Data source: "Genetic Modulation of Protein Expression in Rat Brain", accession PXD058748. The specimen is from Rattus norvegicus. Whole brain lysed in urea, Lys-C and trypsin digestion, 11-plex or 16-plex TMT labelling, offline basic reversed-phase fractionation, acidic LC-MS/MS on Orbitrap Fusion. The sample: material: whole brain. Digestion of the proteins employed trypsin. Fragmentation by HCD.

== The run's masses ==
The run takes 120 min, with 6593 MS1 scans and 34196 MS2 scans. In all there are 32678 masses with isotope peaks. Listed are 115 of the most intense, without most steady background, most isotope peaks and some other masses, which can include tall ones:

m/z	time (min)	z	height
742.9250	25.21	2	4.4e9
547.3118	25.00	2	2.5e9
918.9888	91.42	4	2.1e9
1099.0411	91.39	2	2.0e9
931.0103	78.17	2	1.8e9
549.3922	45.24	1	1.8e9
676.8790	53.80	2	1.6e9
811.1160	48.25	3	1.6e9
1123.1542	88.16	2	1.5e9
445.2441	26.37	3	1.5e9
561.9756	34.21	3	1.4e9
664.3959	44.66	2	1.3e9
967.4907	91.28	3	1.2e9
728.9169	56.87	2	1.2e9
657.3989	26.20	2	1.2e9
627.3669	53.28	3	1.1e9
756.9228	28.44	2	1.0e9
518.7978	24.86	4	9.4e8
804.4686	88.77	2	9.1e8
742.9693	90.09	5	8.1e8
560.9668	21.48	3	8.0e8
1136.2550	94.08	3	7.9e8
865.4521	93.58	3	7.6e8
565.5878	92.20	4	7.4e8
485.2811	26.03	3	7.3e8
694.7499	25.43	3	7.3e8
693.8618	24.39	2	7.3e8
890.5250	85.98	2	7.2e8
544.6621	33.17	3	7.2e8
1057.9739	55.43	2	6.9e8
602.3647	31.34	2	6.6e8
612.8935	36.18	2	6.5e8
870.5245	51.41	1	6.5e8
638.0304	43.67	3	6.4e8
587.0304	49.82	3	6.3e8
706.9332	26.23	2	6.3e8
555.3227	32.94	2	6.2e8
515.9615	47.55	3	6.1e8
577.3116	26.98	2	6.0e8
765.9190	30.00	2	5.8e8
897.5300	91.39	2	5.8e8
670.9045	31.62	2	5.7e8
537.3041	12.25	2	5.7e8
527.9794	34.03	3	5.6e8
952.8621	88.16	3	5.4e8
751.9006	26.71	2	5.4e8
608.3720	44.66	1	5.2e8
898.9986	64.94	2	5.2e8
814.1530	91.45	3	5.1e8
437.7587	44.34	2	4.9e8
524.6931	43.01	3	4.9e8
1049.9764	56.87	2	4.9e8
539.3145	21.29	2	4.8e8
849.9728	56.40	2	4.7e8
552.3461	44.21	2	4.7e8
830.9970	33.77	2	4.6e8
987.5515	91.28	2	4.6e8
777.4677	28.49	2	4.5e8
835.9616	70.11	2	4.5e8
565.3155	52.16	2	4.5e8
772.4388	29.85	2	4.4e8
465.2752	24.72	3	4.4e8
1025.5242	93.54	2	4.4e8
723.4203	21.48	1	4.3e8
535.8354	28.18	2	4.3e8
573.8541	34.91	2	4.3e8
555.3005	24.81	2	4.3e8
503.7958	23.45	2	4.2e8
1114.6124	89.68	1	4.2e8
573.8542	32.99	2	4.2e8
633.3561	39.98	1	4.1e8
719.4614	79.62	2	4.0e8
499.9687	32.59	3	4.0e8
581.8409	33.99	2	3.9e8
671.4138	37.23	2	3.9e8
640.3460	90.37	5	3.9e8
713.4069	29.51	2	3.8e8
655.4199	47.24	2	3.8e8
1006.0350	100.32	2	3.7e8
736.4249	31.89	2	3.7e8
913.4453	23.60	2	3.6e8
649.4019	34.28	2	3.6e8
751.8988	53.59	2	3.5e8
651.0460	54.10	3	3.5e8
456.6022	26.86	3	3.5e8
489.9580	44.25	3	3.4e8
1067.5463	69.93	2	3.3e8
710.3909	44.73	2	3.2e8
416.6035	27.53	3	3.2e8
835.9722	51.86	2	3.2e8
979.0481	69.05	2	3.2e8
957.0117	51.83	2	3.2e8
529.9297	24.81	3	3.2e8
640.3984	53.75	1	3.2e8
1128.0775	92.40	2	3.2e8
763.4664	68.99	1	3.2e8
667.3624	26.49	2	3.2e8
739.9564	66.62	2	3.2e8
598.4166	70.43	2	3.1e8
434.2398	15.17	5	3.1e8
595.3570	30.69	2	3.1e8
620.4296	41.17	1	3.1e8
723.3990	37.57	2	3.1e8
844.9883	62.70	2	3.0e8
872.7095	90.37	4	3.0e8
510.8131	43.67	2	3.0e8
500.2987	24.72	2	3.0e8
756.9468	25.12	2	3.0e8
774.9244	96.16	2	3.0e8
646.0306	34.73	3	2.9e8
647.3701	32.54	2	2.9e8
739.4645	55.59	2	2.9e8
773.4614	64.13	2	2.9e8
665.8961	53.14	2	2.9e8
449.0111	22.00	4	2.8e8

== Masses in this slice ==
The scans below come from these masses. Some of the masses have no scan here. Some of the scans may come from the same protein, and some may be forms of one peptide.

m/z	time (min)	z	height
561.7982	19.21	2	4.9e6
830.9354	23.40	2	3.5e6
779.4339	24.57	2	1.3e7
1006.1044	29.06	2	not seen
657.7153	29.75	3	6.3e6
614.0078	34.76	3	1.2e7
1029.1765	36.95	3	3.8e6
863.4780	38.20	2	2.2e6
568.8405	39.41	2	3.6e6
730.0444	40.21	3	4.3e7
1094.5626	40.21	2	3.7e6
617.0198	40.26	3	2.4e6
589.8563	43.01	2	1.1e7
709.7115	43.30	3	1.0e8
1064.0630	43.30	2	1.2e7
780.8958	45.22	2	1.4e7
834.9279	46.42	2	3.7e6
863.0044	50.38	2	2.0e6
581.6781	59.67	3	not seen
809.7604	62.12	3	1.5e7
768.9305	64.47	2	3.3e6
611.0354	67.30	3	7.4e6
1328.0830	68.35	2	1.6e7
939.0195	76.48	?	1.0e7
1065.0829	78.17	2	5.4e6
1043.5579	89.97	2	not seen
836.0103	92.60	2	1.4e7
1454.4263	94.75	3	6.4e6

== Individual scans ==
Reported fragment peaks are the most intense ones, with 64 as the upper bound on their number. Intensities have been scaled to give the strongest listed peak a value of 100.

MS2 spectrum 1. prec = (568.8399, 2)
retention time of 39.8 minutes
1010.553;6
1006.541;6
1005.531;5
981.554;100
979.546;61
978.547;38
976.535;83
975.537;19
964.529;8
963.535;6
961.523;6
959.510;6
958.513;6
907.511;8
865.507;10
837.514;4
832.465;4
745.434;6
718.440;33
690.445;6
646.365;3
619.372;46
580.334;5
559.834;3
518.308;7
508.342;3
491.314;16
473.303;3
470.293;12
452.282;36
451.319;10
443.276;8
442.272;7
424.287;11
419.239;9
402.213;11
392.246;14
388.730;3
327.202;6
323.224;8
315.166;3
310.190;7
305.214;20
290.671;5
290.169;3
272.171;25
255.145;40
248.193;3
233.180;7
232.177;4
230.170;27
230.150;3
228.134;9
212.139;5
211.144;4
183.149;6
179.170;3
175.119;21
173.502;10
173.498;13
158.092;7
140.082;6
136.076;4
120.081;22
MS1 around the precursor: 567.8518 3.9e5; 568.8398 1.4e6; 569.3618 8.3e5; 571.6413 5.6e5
Possible identities:
- (+304.21)-SVQVFPR | high
What each peak is: 120.08 = imm. F | 158.09 = y1-NH3 | 175.12 = y1 | 255.15 = y2-NH3 | 272.17 = y2 | 305.21 = whole tag | 327.20 = int. VQV | 392.25 = b1 | 402.21 = y3-NH3 | 419.24 = y3 | 473.30 = b2-H2O | 491.31 = b2 | 518.31 = y4 | 559.83 = parent-H2O(2+) | 619.37 = b3 | 646.37 = y5 | 690.45 = a4 | 718.44 = b4 | 745.43 = y6 | 837.51 = a5 | 865.51 = b5

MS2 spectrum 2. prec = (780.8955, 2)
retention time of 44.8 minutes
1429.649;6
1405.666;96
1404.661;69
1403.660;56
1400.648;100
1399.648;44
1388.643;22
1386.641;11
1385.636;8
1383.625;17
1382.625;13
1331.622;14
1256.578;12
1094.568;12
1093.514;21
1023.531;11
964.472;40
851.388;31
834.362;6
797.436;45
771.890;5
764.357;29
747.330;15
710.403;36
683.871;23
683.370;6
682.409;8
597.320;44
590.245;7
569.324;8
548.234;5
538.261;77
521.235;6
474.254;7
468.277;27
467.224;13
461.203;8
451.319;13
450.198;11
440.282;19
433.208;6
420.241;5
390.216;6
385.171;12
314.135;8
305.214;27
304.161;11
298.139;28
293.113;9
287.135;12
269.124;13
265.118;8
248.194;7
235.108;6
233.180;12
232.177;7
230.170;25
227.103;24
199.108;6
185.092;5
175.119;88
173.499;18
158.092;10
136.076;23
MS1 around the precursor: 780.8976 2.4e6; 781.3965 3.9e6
Possible identities:
- (+304.21)-YEISPEAYER | high
What each peak is: 136.08 = imm. Y | 158.09 = y1-NH3 | 175.12 = y1 | 185.09 = int. SP | 199.11 = int. PE-CO | 227.10 = int. PE | 235.11 = int. AY | 265.12 = int. YE-CO | 287.14 = y2-NH3 | 293.11 = int. YE | 298.14 = int. PEA | 304.16 = y2 | 305.21 = whole tag | 314.14 = int. SPE | 385.17 = int. SPEA | 440.28 = a1 | 450.20 = y3-NH3 | 461.20 = int. PEAY | 467.22 = y3 | 468.28 = b1 | 521.24 = y4-NH3 | 538.26 = y4 | 569.32 = a2 | 590.25 = int. PEAYE | 597.32 = b2 | 682.41 = a3 | 710.40 = b3 | 747.33 = y6-NH3 | 764.36 = y6 | 771.89 = parent-H2O(2+) | 797.44 = b4 | 834.36 = y7-NH3 | 851.39 = y7 | 964.47 = y8 | 1023.53 = b6 | 1093.51 = y9 | 1094.57 = b7

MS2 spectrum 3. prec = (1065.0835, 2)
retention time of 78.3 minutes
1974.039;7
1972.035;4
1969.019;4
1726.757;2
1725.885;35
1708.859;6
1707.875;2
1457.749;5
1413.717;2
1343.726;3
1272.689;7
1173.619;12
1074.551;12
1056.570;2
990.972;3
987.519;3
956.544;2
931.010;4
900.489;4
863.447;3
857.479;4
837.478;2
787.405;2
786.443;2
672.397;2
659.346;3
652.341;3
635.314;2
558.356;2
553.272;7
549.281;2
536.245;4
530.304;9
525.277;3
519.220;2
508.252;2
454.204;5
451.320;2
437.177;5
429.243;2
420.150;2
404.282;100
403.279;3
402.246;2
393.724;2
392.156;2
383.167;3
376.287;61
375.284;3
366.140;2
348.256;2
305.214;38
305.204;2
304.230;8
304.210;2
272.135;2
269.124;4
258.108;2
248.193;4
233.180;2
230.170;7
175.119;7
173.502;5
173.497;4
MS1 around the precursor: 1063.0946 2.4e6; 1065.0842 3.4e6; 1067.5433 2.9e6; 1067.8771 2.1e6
Possible identities:
- (+304.21)-VPGNNAVVSSLQEQLNR | high
What each peak is: 175.12 = y1 | 258.11 = int. QE | 269.12 = int. PGN | 272.14 = y2-NH3 | 305.21 = whole tag | 376.29 = a1 | 383.17 = int. PGNN | 402.25 = y3 | 404.28 = b1 | 454.20 = int. PGNNA | 530.30 = y4 | 553.27 = int. PGNNAV | 558.36 = b3 | 659.35 = y5 | 672.40 = b4 | 786.44 = b5 | 787.41 = y6 | 857.48 = b6 | 863.45 = y16(2+) | 900.49 = y7 | 956.54 = b7 | 987.52 = y8 | 1056.57 = parent-NH3(2+) | 1074.55 = y9 | 1173.62 = y10 | 1272.69 = y11 | 1343.73 = y12 | 1707.88 = y16-H2O | 1708.86 = y16-NH3 | 1725.89 = y16

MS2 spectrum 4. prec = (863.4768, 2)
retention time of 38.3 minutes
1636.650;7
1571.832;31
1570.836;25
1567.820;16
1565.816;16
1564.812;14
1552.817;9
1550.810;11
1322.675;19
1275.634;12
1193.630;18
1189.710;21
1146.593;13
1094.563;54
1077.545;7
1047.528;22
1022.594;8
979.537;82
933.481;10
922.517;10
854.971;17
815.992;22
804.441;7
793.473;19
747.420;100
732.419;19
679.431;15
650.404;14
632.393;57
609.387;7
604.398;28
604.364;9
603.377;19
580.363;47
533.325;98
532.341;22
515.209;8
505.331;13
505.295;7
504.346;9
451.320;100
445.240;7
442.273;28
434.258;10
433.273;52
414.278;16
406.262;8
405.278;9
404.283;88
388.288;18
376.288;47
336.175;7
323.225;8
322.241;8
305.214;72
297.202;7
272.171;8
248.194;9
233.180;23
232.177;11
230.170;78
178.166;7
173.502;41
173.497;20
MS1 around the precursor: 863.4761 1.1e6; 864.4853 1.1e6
Possible identities:
- (+304.21)-VEVDIGDNEK(+304.21) | low
- (+304.21)-VVEDIGDNEK(+304.21) | very low
The order of two neighbouring residues is in doubt.
What each peak is for the first candidate: 305.21 = whole tag | 376.29 = a1 | 404.28 = b1 | 451.32 = y1 | 505.33 = a2 | 533.33 = b2 | 580.36 = y2 | 604.40 = a3 | 632.39 = b3 | 747.42 = b4 | 854.97 = parent-NH3(2+) | 979.54 = y6 | 1077.55 = y7-NH3 | 1094.56 = y7 | 1146.59 = b8 | 1193.63 = y8 | 1275.63 = b9 | 1322.68 = y9

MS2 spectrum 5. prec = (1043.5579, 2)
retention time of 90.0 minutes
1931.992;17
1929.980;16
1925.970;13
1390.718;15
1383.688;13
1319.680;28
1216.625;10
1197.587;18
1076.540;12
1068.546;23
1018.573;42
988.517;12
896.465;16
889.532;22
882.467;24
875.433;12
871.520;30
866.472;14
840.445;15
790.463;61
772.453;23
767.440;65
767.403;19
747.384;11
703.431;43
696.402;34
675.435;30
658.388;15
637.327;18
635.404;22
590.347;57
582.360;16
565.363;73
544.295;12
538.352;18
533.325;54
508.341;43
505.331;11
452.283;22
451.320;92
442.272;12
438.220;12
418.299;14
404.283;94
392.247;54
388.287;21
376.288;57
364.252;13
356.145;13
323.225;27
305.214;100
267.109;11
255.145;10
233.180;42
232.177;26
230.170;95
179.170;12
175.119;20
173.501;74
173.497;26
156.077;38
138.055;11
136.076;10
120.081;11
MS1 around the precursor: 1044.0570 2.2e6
Possible identities:
- (+304.21)-VEGLSVEWDAMGGK(+304.21) | high
What each peak is: 305.21 = whole tag | 376.29 = a1 | 404.28 = b1 | 451.32 = y1 | 505.33 = a2 | 508.34 = y2 | 533.33 = b2 | 565.36 = y3 | 590.35 = b3 | 675.44 = a4 | 696.40 = y4 | 703.43 = b4 | 767.44 = y5 | 772.45 = b5-H2O | 790.46 = b5 | 871.52 = b6-H2O | 882.47 = y6 | 889.53 = b6 | 1018.57 = b7 | 1068.55 = y7 | 1197.59 = y8 | 1319.68 = b9 | 1383.69 = y10 | 1390.72 = b10

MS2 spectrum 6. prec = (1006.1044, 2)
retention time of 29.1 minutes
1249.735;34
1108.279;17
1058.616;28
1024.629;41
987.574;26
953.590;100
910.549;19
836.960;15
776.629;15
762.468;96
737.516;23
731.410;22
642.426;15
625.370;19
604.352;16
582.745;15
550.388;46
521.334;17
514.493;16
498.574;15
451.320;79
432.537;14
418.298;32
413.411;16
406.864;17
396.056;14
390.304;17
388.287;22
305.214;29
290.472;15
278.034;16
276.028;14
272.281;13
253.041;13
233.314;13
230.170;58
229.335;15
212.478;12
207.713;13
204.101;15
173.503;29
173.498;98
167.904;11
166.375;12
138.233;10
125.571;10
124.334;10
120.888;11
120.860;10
Possible identities:
- (+304.21)-K(+304.21)TDAPQPDVK(+304.21) | high
What each peak is: 305.21 = whole tag | 451.32 = y1 | 550.39 = y2 | 625.37 = b6(2+) | 731.41 = b8(2+) | 737.52 = b1 | 762.47 = y4 | 953.59 = b3 | 987.57 = y6 | 1024.63 = b4 | 1058.62 = y7 | 1249.74 = b6

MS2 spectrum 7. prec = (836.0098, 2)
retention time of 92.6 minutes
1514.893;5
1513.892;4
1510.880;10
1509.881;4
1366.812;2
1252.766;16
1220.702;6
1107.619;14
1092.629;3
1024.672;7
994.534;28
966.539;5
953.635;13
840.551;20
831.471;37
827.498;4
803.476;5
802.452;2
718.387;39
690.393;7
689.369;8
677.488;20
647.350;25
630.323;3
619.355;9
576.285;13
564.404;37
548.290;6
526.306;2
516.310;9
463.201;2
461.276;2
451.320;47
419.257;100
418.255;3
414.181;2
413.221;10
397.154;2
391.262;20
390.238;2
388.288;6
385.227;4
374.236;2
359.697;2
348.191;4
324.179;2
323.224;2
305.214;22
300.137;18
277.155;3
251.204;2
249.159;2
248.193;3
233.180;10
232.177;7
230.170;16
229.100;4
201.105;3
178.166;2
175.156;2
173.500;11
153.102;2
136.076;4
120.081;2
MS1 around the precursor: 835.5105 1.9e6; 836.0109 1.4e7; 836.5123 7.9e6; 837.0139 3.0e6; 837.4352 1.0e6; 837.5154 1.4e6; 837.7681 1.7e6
Possible identities:
- (+304.21)-NPMALYILK(+304.21) | high
What each peak is: 136.08 = imm. Y | 201.11 = int. PM-CO | 229.10 = int. PM | 249.16 = int. LY-CO | 277.16 = int. LY | 300.14 = int. PMA | 305.21 = whole tag | 348.19 = int. ALY | 390.24 = int. LYI | 391.26 = a1 | 413.22 = int. PMAL | 419.26 = b1 | 451.32 = y1 | 461.28 = int. ALYI | 516.31 = b2 | 564.40 = y2 | 576.29 = int. PMALY | 619.36 = a3 | 630.32 = b3-NH3 | 647.35 = b3 | 677.49 = y3 | 689.37 = int. PMALYI | 690.39 = a4 | 718.39 = b4 | 803.48 = a5 | 827.50 = parent-NH3(2+) | 831.47 = b5 | 840.55 = y4 | 953.64 = y5 | 966.54 = a6 | 994.53 = b6 | 1024.67 = y6 | 1107.62 = b7 | 1220.70 = b8 | 1252.77 = y8

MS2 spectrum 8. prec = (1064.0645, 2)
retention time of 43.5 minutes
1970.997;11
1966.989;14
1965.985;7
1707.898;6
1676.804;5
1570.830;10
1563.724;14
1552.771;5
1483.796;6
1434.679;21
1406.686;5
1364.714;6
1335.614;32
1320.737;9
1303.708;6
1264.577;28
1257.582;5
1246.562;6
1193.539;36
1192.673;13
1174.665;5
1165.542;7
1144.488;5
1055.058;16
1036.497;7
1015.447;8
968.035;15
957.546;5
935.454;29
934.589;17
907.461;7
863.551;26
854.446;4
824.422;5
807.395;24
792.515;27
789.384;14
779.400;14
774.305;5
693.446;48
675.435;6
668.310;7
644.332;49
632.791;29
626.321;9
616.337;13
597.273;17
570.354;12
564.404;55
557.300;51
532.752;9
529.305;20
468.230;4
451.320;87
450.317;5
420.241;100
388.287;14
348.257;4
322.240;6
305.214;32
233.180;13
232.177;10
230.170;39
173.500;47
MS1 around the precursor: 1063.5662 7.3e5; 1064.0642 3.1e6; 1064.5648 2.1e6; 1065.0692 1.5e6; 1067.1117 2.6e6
Possible identities:
- (+304.21)-DHSYQEEAAVELK(+304.21) | high
What each peak is: 305.21 = whole tag | 420.24 = b1 | 451.32 = y1 | 529.31 = a2 | 532.75 = b6(2+) | 557.30 = b2 | 564.40 = y2 | 597.27 = b7(2+) | 616.34 = a3 | 626.32 = b3-H2O | 632.79 = b8(2+) | 644.33 = b3 | 668.31 = b9(2+) | 675.44 = y3-H2O | 693.45 = y3 | 779.40 = a4 | 789.38 = b4-H2O | 792.52 = y4 | 807.40 = b4 | 854.45 = y12(2+) | 863.55 = y5 | 907.46 = a5 | 934.59 = y6 | 935.45 = b5 | 1055.06 = parent-H2O(2+) | 1165.54 = a7 | 1174.67 = y8-H2O | 1192.67 = y8 | 1193.54 = b7 | 1246.56 = b8-H2O | 1264.58 = b8 | 1303.71 = y9-NH3 | 1320.74 = y9 | 1335.61 = b9 | 1406.69 = a10 | 1434.68 = b10 | 1483.80 = y10 | 1563.72 = b11 | 1570.83 = y11 | 1676.80 = b12 | 1707.90 = y12

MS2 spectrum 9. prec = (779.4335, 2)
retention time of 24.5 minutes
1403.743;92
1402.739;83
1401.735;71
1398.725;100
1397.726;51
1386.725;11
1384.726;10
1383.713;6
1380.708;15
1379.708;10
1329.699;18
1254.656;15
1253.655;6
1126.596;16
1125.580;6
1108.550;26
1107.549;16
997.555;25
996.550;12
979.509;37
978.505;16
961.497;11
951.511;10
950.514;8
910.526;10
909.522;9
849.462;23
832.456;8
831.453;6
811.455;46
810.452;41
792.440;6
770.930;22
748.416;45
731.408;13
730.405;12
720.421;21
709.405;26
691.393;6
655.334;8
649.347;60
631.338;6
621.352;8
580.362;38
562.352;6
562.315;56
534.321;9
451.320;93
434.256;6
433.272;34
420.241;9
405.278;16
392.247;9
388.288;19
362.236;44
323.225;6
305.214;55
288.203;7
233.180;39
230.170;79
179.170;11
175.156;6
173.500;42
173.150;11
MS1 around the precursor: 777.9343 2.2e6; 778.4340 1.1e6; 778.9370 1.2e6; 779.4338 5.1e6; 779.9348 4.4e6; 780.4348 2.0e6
Possible identities:
- (+304.21)-GAESVTEEK(+304.21) | high
What each peak is: 305.21 = whole tag | 362.24 = b1 | 405.28 = a2 | 433.27 = b2 | 451.32 = y1 | 534.32 = a3 | 562.32 = b3 | 562.35 = y2-H2O | 580.36 = y2 | 621.35 = a4 | 631.34 = b4-H2O | 649.35 = b4 | 691.39 = y3-H2O | 709.41 = y3 | 720.42 = a5 | 730.41 = b5-H2O | 748.42 = b5 | 792.44 = y4-H2O | 810.45 = y4 | 831.45 = b6-H2O | 849.46 = b6 | 909.52 = y5 | 910.53 = y5 iso1 | 950.51 = a7 | 978.51 = b7 | 996.55 = y6 | 1107.55 = b8

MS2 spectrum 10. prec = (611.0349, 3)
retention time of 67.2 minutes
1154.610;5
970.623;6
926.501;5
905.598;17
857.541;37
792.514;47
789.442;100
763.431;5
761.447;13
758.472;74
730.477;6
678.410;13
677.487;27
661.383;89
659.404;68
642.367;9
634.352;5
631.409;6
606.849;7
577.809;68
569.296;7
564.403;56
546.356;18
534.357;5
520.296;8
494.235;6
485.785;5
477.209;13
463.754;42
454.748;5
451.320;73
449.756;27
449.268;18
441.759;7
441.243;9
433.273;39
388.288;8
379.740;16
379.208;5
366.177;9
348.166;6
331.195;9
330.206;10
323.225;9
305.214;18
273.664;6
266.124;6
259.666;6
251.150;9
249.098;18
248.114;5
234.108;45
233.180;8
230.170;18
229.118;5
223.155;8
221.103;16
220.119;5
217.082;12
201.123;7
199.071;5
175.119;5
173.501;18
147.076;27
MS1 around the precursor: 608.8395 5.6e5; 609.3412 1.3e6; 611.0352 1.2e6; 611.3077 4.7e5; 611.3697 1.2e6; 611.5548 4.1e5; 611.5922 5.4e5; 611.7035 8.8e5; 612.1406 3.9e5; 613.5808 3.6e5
Possible identities:
- (+304.21)-QLDQHLDILK(+304.21) | high
What each peak is: 201.12 = int. LD-CO | 223.16 = int. HL-CO | 229.12 = int. LD | 251.15 = int. HL | 266.12 = int. QH | 305.21 = whole tag | 366.18 = int. HLD | 379.21 = int. QHL | 433.27 = b1 | 451.32 = y1 | 454.75 = b5-H2O(2+) | 463.75 = b5(2+) | 494.24 = int. LDQH | 520.30 = b6(2+) | 546.36 = b2 | 564.40 = y2 | 569.30 = b7-NH3(2+) | 577.81 = b7(2+) | 634.35 = b8(2+) | 661.38 = b3 | 677.49 = y3 | 761.45 = a4 | 789.44 = b4 | 792.51 = y4 | 905.60 = y5 | 926.50 = b5 | 1154.61 = b7

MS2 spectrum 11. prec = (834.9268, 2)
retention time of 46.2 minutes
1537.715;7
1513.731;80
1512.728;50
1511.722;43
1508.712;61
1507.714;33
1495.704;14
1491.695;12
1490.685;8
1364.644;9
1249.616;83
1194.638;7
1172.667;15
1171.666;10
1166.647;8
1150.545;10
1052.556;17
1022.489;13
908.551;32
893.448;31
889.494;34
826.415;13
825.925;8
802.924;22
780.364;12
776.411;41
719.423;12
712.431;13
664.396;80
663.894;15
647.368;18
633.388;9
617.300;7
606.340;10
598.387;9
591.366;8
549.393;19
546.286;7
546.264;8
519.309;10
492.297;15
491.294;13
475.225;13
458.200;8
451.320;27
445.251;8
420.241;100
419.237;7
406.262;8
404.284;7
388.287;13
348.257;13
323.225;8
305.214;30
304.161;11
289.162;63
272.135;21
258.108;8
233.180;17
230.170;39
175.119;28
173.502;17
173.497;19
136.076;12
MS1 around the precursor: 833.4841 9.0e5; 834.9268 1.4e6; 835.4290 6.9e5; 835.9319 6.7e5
Possible identities:
- (+304.21)-DVQELYAAGENR | high
What each peak is: 136.08 = imm. Y | 175.12 = y1 | 258.11 = int. AGE | 272.14 = y2-NH3 | 289.16 = y2 | 305.21 = whole tag | 420.24 = b1 | 458.20 = y4-NH3 | 475.23 = y4 | 519.31 = b2 | 546.26 = y5 | 617.30 = y6 | 647.37 = b3 | 776.41 = b4 | 780.36 = y7 | 825.93 = parent-H2O(2+) | 826.42 = parent-NH3(2+) | 889.49 = b5 | 893.45 = y8 | 1022.49 = y9 | 1052.56 = b6 | 1150.55 = y10 | 1194.64 = b8 | 1249.62 = y11

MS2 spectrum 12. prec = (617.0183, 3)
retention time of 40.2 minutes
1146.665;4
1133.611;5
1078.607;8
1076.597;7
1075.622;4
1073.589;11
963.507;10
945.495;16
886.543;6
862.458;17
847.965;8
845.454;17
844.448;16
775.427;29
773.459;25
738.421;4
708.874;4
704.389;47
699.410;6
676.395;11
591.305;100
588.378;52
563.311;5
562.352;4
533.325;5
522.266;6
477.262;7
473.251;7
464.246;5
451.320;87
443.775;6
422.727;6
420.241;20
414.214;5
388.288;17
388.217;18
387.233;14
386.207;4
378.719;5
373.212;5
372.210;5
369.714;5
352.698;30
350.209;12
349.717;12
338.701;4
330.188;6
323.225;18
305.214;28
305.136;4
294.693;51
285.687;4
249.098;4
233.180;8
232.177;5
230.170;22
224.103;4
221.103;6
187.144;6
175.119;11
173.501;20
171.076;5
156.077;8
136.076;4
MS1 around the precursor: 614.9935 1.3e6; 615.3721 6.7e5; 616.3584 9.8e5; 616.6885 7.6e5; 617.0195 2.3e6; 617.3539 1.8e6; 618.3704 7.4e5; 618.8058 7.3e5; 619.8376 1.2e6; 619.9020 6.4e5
Possible identities:
- (+304.21)-DGNLASTLGQHK(+304.21) | high
What each peak is: 294.69 = y2(2+) | 305.21 = whole tag | 350.21 = y3-NH3(2+) | 378.72 = y4-NH3(2+) | 387.23 = y4(2+) | 420.24 = b1 | 443.78 = y5(2+) | 451.32 = y1 | 477.26 = b2 | 563.31 = a3 | 588.38 = y2 | 591.31 = b3 | 676.40 = a4 | 699.41 = y3-NH3 | 704.39 = b4 | 773.46 = y4 | 775.43 = b5 | 844.45 = b6-H2O | 845.45 = b6-H2O iso1 | 862.46 = b6 | 886.54 = y5 | 945.50 = b7-H2O | 963.51 = b7 | 1076.60 = b8 | 1133.61 = b9

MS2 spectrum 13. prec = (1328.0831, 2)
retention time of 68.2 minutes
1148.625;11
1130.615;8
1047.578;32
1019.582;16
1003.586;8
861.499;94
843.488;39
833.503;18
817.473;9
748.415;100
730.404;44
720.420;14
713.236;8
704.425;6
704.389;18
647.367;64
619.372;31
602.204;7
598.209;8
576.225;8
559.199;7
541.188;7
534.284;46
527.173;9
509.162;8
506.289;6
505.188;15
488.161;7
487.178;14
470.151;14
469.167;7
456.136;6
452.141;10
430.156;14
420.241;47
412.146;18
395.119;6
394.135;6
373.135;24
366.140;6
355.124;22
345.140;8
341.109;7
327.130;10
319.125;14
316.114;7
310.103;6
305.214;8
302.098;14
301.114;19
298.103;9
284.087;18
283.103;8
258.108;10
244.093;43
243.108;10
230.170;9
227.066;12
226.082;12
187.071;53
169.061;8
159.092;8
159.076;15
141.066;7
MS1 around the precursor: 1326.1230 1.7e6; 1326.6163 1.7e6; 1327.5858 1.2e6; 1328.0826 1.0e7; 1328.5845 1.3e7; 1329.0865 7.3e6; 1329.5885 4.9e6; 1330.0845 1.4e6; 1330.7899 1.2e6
Possible identities:
- (+304.21)-DNLTLWTSENQGDEGDAGEGEN | fairly high
What each peak is: 159.08 = int. EG-CO | 159.09 = imm. W | 169.06 = int. EG-H2O | 187.07 = int. EG | 243.11 = int. NQ | 244.09 = y2-H2O | 258.11 = int. AGE | 298.10 = int. EGE-H2O | 301.11 = y3-H2O | 302.10 = y3-NH3 | 305.21 = whole tag | 316.11 = int. EGE | 319.13 = y3 | 373.14 = int. EGDA | 420.24 = b1 | 430.16 = y4-H2O | 487.18 = y5-H2O | 488.16 = y5-NH3 | 505.19 = y5 | 506.29 = a2 | 534.28 = b2 | 559.20 = y6-NH3 | 576.23 = y6 | 619.37 = a3 | 647.37 = b3 | 720.42 = a4 | 730.40 = b4-H2O | 748.42 = b4 | 833.50 = a5 | 843.49 = b5-H2O | 861.50 = b5 | 1019.58 = a6 | 1047.58 = b6 | 1130.62 = b7-H2O | 1148.63 = b7

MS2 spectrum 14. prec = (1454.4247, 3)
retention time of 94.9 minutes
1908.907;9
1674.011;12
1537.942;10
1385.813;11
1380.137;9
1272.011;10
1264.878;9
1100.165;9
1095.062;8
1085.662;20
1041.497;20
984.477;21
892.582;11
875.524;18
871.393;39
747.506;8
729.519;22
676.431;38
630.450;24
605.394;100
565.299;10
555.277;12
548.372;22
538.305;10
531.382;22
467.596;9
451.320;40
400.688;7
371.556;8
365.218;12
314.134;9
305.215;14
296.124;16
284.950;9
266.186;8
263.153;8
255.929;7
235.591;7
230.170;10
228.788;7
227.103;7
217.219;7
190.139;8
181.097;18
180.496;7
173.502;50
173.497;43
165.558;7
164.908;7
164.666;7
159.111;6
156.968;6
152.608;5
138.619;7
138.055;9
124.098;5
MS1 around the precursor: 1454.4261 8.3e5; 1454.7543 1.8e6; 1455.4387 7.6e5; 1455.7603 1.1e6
Possible identities:
- (+304.21)-FC(+57.02)SGDLGPESVLPDTQLLDPM(+15.99)LAEAPTTPLAQAPGK(+304.21) | low
What each peak is: 296.12 = int. PES-H2O | 305.22 = whole tag | 314.13 = int. PES | 451.32 = y1 | 555.28 = int. PDTQL | 605.39 = y3 | 676.43 = y4 | 871.39 = b5 | 875.52 = y6 | 984.48 = b6 | 1041.50 = b7 | 1085.66 = y8

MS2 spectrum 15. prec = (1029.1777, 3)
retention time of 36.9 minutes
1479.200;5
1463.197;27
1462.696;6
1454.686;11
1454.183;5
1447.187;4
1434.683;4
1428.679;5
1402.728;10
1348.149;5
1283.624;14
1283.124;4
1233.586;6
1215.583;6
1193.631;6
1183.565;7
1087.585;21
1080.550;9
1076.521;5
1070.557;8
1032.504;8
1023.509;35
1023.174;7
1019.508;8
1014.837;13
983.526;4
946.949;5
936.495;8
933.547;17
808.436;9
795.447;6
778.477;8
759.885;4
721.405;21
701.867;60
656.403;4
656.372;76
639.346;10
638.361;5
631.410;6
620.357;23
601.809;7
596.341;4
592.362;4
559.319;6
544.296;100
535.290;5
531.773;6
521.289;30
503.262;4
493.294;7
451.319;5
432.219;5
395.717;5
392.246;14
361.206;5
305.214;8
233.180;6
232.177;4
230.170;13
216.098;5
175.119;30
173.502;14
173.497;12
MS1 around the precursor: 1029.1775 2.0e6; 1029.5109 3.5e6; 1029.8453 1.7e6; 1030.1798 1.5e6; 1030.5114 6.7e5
Possible identities:
- (+304.21)-SEVTSQSGLSNSSDSLDSSTRPPSVTR | high
What each peak is: 175.12 = y1 | 216.10 = int. SQ | 305.21 = whole tag | 392.25 = b1 | 432.22 = int. SSTR | 493.29 = a2 | 521.29 = b2 | 535.29 = y10-H2O(2+) | 544.30 = y10(2+) | 559.32 = y5 | 592.36 = a3 | 601.81 = y11(2+) | 620.36 = b3 | 638.36 = y6-H2O | 639.35 = y6-NH3 | 656.37 = y6 | 701.87 = y13(2+) | 721.41 = b4 | 795.45 = y7-NH3 | 808.44 = b5 | 936.50 = b6 | 946.95 = y18(2+) | 983.53 = y9-NH3 | 1023.17 = parent-H2O(3+) | 1070.56 = y10-NH3 | 1080.55 = b8 | 1087.59 = y10 | 1193.63 = b9 | 1215.58 = b21(2+) | 1233.59 = y24(2+) | 1283.12 = y25(2+) | 1402.73 = y13

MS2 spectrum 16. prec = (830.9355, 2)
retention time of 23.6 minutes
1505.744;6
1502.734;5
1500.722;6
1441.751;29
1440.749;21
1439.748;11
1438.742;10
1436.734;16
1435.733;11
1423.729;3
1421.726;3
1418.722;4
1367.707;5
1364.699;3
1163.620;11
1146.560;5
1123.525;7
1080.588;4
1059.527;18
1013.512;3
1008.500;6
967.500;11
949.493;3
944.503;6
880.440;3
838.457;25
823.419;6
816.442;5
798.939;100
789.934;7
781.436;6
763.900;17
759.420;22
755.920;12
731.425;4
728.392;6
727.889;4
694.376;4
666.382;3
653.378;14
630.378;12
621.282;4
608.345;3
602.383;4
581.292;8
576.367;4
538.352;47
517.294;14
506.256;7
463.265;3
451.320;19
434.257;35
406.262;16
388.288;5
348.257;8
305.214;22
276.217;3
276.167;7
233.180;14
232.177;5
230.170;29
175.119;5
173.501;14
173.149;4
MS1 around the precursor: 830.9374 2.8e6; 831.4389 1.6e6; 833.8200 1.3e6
Possible identities:
- (+304.21)-EM(+15.99)LEGQDSK(+304.21) | high
What each peak is: 305.21 = whole tag | 406.26 = a1 | 434.26 = b1 | 451.32 = y1 | 517.29 = b2-CH4SO | 538.35 = y2 | 581.29 = b2 | 630.38 = b3-CH4SO | 653.38 = y3 | 666.38 = a3 | 694.38 = b3 | 759.42 = b4-CH4SO | 781.44 = y4 | 798.94 = parent-CH4SO(2+) | 816.44 = b5-CH4SO | 823.42 = b4 | 838.46 = y5 | 880.44 = b5 | 944.50 = b6-CH4SO | 949.49 = y6-H2O | 967.50 = y6 | 1008.50 = b6 | 1059.53 = b7-CH4SO | 1080.59 = y7 | 1123.53 = b7 | 1146.56 = b8-CH4SO | 1163.62 = y8-CH4SO

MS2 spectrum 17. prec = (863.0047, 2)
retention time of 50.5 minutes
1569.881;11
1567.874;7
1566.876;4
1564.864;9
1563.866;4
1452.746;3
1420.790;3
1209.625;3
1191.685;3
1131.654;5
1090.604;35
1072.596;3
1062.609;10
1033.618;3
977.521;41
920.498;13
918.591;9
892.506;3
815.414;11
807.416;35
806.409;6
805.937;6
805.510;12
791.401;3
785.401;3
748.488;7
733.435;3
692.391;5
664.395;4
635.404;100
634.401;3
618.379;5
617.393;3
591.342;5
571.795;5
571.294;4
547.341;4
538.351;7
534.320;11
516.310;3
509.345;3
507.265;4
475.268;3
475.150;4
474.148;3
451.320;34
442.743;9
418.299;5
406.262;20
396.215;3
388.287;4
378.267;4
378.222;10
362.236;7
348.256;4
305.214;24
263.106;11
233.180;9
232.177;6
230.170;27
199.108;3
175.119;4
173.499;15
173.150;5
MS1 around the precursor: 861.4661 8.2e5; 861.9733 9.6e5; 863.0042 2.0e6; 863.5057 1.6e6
Possible identities:
- (+304.21)-TQGTDLGLPSK(+304.21) | high
What each peak is: 305.21 = whole tag | 378.27 = a1 | 406.26 = b1 | 451.32 = y1 | 516.31 = b2-H2O | 534.32 = b2 | 538.35 = y2 | 591.34 = b3 | 617.39 = y3-H2O | 618.38 = y3-NH3 | 635.40 = y3 | 664.40 = a4 | 692.39 = b4 | 748.49 = y4 | 805.51 = y5 | 807.42 = b5 | 892.51 = a6 | 918.59 = y6 | 920.50 = b6 | 977.52 = b7 | 1033.62 = y7 | 1062.61 = a8 | 1072.60 = b8-H2O | 1090.60 = b8 | 1191.69 = y9

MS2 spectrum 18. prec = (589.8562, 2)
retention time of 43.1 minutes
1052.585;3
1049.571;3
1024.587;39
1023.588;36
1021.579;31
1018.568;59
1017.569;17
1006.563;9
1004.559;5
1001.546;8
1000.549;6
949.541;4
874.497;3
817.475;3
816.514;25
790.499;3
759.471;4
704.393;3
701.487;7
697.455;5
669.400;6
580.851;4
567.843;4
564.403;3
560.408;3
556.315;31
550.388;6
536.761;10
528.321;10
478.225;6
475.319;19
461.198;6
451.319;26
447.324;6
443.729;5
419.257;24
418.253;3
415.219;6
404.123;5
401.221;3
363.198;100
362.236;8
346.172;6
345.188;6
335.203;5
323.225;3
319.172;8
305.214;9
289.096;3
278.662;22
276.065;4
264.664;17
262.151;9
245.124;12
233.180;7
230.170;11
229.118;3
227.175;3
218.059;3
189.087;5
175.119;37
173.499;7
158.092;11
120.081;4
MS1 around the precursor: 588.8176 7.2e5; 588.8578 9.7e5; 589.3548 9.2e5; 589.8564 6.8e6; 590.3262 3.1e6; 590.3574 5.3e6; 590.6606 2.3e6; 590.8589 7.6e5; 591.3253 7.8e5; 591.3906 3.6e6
Possible identities:
- (+304.21)-GILIDTSR | medium
- (+304.21)-GILLDTSR | very low
The sequence fits with Ile and with Leu.
What each peak is for the first candidate: 158.09 = y1-NH3 | 175.12 = y1 | 245.12 = y2-NH3 | 262.15 = y2 | 305.21 = whole tag | 345.19 = y3-H2O | 346.17 = y3-NH3 | 362.24 = b1 | 363.20 = y3 | 447.32 = a2 | 461.20 = y4-NH3 | 475.32 = b2 | 478.23 = y4 | 560.41 = a3 | 580.85 = parent-H2O(2+) | 701.49 = b4 | 704.39 = y6 | 816.51 = b5 | 817.48 = y7

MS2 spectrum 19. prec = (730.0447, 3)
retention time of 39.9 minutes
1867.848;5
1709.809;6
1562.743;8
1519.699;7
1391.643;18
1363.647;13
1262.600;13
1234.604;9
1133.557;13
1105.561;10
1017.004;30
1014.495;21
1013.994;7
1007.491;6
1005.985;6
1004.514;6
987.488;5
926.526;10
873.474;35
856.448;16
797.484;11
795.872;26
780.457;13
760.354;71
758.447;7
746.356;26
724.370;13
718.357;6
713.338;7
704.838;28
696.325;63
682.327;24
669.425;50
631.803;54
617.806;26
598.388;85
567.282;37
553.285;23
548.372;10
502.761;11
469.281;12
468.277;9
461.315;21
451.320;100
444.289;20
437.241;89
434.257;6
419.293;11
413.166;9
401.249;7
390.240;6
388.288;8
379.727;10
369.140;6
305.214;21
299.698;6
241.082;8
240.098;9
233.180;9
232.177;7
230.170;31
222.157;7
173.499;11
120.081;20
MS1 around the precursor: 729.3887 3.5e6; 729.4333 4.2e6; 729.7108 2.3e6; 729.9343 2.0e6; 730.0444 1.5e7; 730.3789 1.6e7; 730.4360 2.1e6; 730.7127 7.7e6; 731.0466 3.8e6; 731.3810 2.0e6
Possible identities:
- (+304.21)-RPAEDMEEEQAFK(+304.21) | high
What each peak is: 120.08 = imm. F | 299.70 = y2(2+) | 305.21 = whole tag | 379.73 = b4(2+) | 413.17 = int. PAED | 437.24 = b5(2+) | 451.32 = y1 | 461.32 = b1 | 502.76 = b6(2+) | 567.28 = b7(2+) | 598.39 = y2 | 631.80 = b8(2+) | 669.43 = y3 | 696.33 = b9(2+) | 724.37 = parent-NH3(3+) | 758.45 = b4 | 760.35 = b10(2+) | 780.46 = y4-NH3 | 795.87 = b11(2+) | 797.48 = y4 | 856.45 = b5-NH3 | 873.47 = b5 | 926.53 = y5 | 987.49 = b6-NH3 | 1004.51 = b6 | 1105.56 = a7 | 1133.56 = b7 | 1234.60 = a8 | 1262.60 = b8 | 1363.65 = a9 | 1391.64 = b9 | 1519.70 = b10 | 1709.81 = y12-H2O

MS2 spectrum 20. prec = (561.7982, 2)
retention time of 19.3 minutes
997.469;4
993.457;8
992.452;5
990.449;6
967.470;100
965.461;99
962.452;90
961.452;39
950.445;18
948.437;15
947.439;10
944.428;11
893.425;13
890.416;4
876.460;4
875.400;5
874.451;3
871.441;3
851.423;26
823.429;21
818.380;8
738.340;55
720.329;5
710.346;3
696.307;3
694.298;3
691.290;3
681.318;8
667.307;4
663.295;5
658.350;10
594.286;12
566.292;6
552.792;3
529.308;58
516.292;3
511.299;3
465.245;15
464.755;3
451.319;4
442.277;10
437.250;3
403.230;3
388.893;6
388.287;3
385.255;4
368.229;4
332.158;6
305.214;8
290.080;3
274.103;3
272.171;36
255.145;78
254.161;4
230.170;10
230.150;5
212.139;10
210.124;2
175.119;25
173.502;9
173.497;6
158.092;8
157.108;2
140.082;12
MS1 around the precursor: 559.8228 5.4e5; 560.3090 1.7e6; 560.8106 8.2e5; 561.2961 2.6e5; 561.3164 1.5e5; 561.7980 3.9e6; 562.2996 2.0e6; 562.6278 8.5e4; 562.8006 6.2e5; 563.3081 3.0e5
Possible identities:
- (+304.21)-C(+57.02)ESGLPR | high
What each peak is: 157.11 = y1-H2O | 158.09 = y1-NH3 | 175.12 = y1 | 254.16 = y2-H2O | 255.15 = y2-NH3 | 272.17 = y2 | 274.10 = int. ESG | 305.21 = whole tag | 368.23 = y3-NH3 | 385.26 = y3 | 437.25 = a1 | 442.28 = y4 | 465.25 = b1 | 511.30 = y5-H2O | 529.31 = y5 | 552.79 = parent-H2O(2+) | 566.29 = a2 | 594.29 = b2 | 658.35 = y6 | 681.32 = b3 | 710.35 = a4 | 720.33 = b4-H2O | 738.34 = b4 | 823.43 = a5 | 851.42 = b5

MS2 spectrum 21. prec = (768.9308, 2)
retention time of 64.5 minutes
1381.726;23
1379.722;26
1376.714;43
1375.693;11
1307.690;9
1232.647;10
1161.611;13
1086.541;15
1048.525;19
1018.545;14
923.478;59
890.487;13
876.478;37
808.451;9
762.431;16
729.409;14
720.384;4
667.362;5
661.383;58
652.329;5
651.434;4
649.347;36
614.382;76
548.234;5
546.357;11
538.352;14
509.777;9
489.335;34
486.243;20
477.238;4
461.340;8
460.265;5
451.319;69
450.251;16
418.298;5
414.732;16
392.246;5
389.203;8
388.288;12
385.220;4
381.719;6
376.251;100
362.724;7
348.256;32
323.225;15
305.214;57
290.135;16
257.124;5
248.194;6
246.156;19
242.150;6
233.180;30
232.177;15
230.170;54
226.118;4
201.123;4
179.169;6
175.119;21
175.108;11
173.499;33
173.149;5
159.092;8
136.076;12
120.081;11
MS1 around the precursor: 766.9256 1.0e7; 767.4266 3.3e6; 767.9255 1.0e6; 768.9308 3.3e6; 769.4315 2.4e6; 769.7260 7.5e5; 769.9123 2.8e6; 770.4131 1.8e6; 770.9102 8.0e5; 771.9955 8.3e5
Possible identities:
- (+304.21)-ALGDFDYK(+304.21) | high
What each peak is: 120.08 = imm. F | 136.08 = imm. Y | 305.21 = whole tag | 348.26 = a1 | 376.25 = b1 | 451.32 = y1 | 461.34 = a2 | 489.34 = b2 | 546.36 = b3 | 614.38 = y2 | 661.38 = b4 | 729.41 = y3 | 808.45 = b5 | 876.48 = y4 | 923.48 = b6 | 1048.53 = y6 | 1086.54 = b7 | 1161.61 = y7

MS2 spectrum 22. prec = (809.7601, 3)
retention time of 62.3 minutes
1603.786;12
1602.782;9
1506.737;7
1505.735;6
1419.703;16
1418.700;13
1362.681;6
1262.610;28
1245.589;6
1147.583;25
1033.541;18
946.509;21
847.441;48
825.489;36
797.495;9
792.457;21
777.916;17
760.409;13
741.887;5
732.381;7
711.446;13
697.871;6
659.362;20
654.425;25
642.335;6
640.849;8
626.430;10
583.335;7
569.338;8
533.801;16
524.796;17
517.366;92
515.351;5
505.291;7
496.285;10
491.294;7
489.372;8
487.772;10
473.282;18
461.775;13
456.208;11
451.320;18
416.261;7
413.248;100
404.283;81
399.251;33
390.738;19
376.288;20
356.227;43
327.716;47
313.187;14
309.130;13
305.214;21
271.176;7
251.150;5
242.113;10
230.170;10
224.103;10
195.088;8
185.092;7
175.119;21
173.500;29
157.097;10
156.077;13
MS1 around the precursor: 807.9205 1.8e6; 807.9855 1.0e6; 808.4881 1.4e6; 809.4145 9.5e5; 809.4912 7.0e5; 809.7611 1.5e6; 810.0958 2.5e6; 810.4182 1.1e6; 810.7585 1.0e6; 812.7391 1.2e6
Possible identities:
- (+304.21)-VIHGNPSGVDNSVSTWGGALR | high
What each peak is: 157.10 = int. GV | 175.12 = y1 | 185.09 = int. PS | 195.09 = int. HG | 224.10 = int. PSG-H2O | 242.11 = int. PSG | 251.15 = int. IH | 271.18 = y2-NH3 | 305.21 = whole tag | 309.13 = int. HGN | 327.72 = b3(2+) | 356.23 = b4(2+) | 376.29 = a1 | 404.28 = b1 | 413.25 = b5(2+) | 416.26 = y4 | 456.21 = int. PSGVD | 461.78 = b6(2+) | 473.28 = y5 | 489.37 = a2 | 496.29 = b7-H2O(2+) | 505.29 = b7(2+) | 517.37 = b2 | 524.80 = b8-H2O(2+) | 533.80 = b8(2+) | 583.34 = b9(2+) | 626.43 = a3 | 640.85 = b10(2+) | 642.34 = y6-NH3 | 654.43 = b3 | 659.36 = y6 | 697.87 = b11(2+) | 711.45 = b4 | 732.38 = b12-H2O(2+) | 760.41 = y7 | 797.50 = a5 | 825.49 = b5 | 847.44 = y8 | 946.51 = y9 | 1033.54 = y10 | 1147.58 = y11 | 1245.59 = y12-NH3 | 1262.61 = y12 | 1418.70 = y14 | 1419.70 = y14 iso1 | 1505.74 = y15 | 1506.74 = y15 iso1 | 1602.78 = y16 | 1603.79 = y16 iso1

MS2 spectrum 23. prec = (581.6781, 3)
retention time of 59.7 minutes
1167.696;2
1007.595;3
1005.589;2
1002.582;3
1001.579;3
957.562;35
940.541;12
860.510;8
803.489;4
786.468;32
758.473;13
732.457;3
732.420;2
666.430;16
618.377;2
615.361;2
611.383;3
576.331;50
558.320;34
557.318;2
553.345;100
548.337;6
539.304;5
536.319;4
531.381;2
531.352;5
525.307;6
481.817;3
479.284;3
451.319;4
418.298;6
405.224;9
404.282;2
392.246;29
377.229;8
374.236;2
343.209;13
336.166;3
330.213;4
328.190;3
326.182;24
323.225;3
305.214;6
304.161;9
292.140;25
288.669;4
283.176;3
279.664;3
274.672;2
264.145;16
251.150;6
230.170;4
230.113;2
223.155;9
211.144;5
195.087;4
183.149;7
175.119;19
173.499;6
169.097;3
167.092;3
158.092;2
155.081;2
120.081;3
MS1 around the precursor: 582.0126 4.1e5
Possible identities:
- (+304.21)-SPSPLPGHIPIPAR | high
What each peak is: 155.08 = int. PG | 158.09 = y1-NH3 | 167.09 = int. GH-CO | 169.10 = int. PA | 175.12 = y1 | 183.15 = int. PL-CO | 195.09 = int. GH | 211.14 = int. PL | 223.16 = int. HI-CO | 251.15 = int. HI | 292.14 = int. PGH | 305.21 = whole tag | 326.18 = y3-NH3 | 343.21 = y3 | 392.25 = b1 | 405.22 = int. LPGH | 479.28 = y9(2+) | 536.32 = y5-NH3 | 539.30 = b8(2+) | 548.34 = a3 | 553.35 = y5 | 558.32 = b3-H2O | 576.33 = b3 | 615.36 = int. PLPGHI | 666.43 = y6 | 758.47 = a5 | 786.47 = b5 | 803.49 = y7 | 860.51 = y8 | 940.54 = b7 | 957.56 = y9 | 1167.70 = y11

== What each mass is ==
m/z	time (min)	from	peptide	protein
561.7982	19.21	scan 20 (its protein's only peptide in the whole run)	(+304.21)-C(+57.02)ESGLPR	Nptxr (rests on one peptide)
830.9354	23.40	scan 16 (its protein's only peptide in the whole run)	(+304.21)-EM(+15.99)LEGQDSK(+304.21)	Wdr37 (rests on one peptide)
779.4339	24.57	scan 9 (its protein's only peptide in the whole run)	(+304.21)-GAESVTEEK(+304.21)	Stat5b (or a close relative) (rests on one peptide)
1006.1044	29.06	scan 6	(+304.21)-K(+304.21)TDAPQPDVK(+304.21)	Canx
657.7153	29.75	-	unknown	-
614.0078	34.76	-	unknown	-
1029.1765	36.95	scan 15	(+304.21)-SEVTSQSGLSNSSDSLDSSTRPPSVTR	Dlgap4
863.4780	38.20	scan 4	(+304.21)-VEVDIGDNEK(+304.21) (only a guess)	-
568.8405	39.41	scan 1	(+304.21)-SVQVFPR	Hexb
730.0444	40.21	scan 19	(+304.21)-RPAEDMEEEQAFK(+304.21)	Hnrnpk
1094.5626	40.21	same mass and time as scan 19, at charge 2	(+304.21)-RPAEDMEEEQAFK(+304.21)	Hnrnpk
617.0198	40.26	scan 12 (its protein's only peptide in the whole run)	(+304.21)-DGNLASTLGQHK(+304.21)	Tbl1x (rests on one peptide)
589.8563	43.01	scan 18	(+304.21)-GILIDTSR (I or L uncertain)	Hexb (or a close relative)
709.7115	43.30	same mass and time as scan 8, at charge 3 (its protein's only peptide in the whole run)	(+304.21)-DHSYQEEAAVELK(+304.21)	Mog (rests on one peptide)
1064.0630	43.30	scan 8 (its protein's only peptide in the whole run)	(+304.21)-DHSYQEEAAVELK(+304.21)	Mog (rests on one peptide)
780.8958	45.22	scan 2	(+304.21)-YEISPEAYER	Tbcb
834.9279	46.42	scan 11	(+304.21)-DVQELYAAGENR	Anxa11
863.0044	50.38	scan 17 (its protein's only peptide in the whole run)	(+304.21)-TQGTDLGLPSK(+304.21)	Fgd4 (rests on one peptide)
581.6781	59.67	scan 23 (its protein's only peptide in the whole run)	(+304.21)-SPSPLPGHIPIPAR	Mast3 (rests on one peptide)
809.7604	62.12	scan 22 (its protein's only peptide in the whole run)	(+304.21)-VIHGNPSGVDNSVSTWGGALR	Mvk (rests on one peptide)
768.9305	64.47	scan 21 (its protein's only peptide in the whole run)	(+304.21)-ALGDFDYK(+304.21)	Ppm1a (rests on one peptide)
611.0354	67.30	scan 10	(+304.21)-QLDQHLDILK(+304.21)	Lamb2
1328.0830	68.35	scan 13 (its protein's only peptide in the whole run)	(+304.21)-DNLTLWTSENQGDEGDAGEGEN	Ywhab (rests on one peptide)
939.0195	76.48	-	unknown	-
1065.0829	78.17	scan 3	(+304.21)-VPGNNAVVSSLQEQLNR	Arhgap23
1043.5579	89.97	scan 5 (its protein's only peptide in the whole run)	(+304.21)-VEGLSVEWDAMGGK(+304.21)	Fsd1 (rests on one peptide)
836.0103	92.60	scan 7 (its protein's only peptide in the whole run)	(+304.21)-NPMALYILK(+304.21)	Hepacam (rests on one peptide)
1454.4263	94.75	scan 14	(+304.21)-FC(+57.02)SGDLGPESVLPDTQLLDPM(+15.99)LAEAPTTPLAQAPGK(+304.21) (uncertain)	Slc27a1, if the peptide is right

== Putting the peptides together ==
- Scans 1 and 18: 2 peptides of Beta-hexosaminidase subunit beta (Hexb, Q6AXR4). These scans cover residues 40-46 and 182-189 of its 537 residues. 1 of the peptides could also come from a close relative.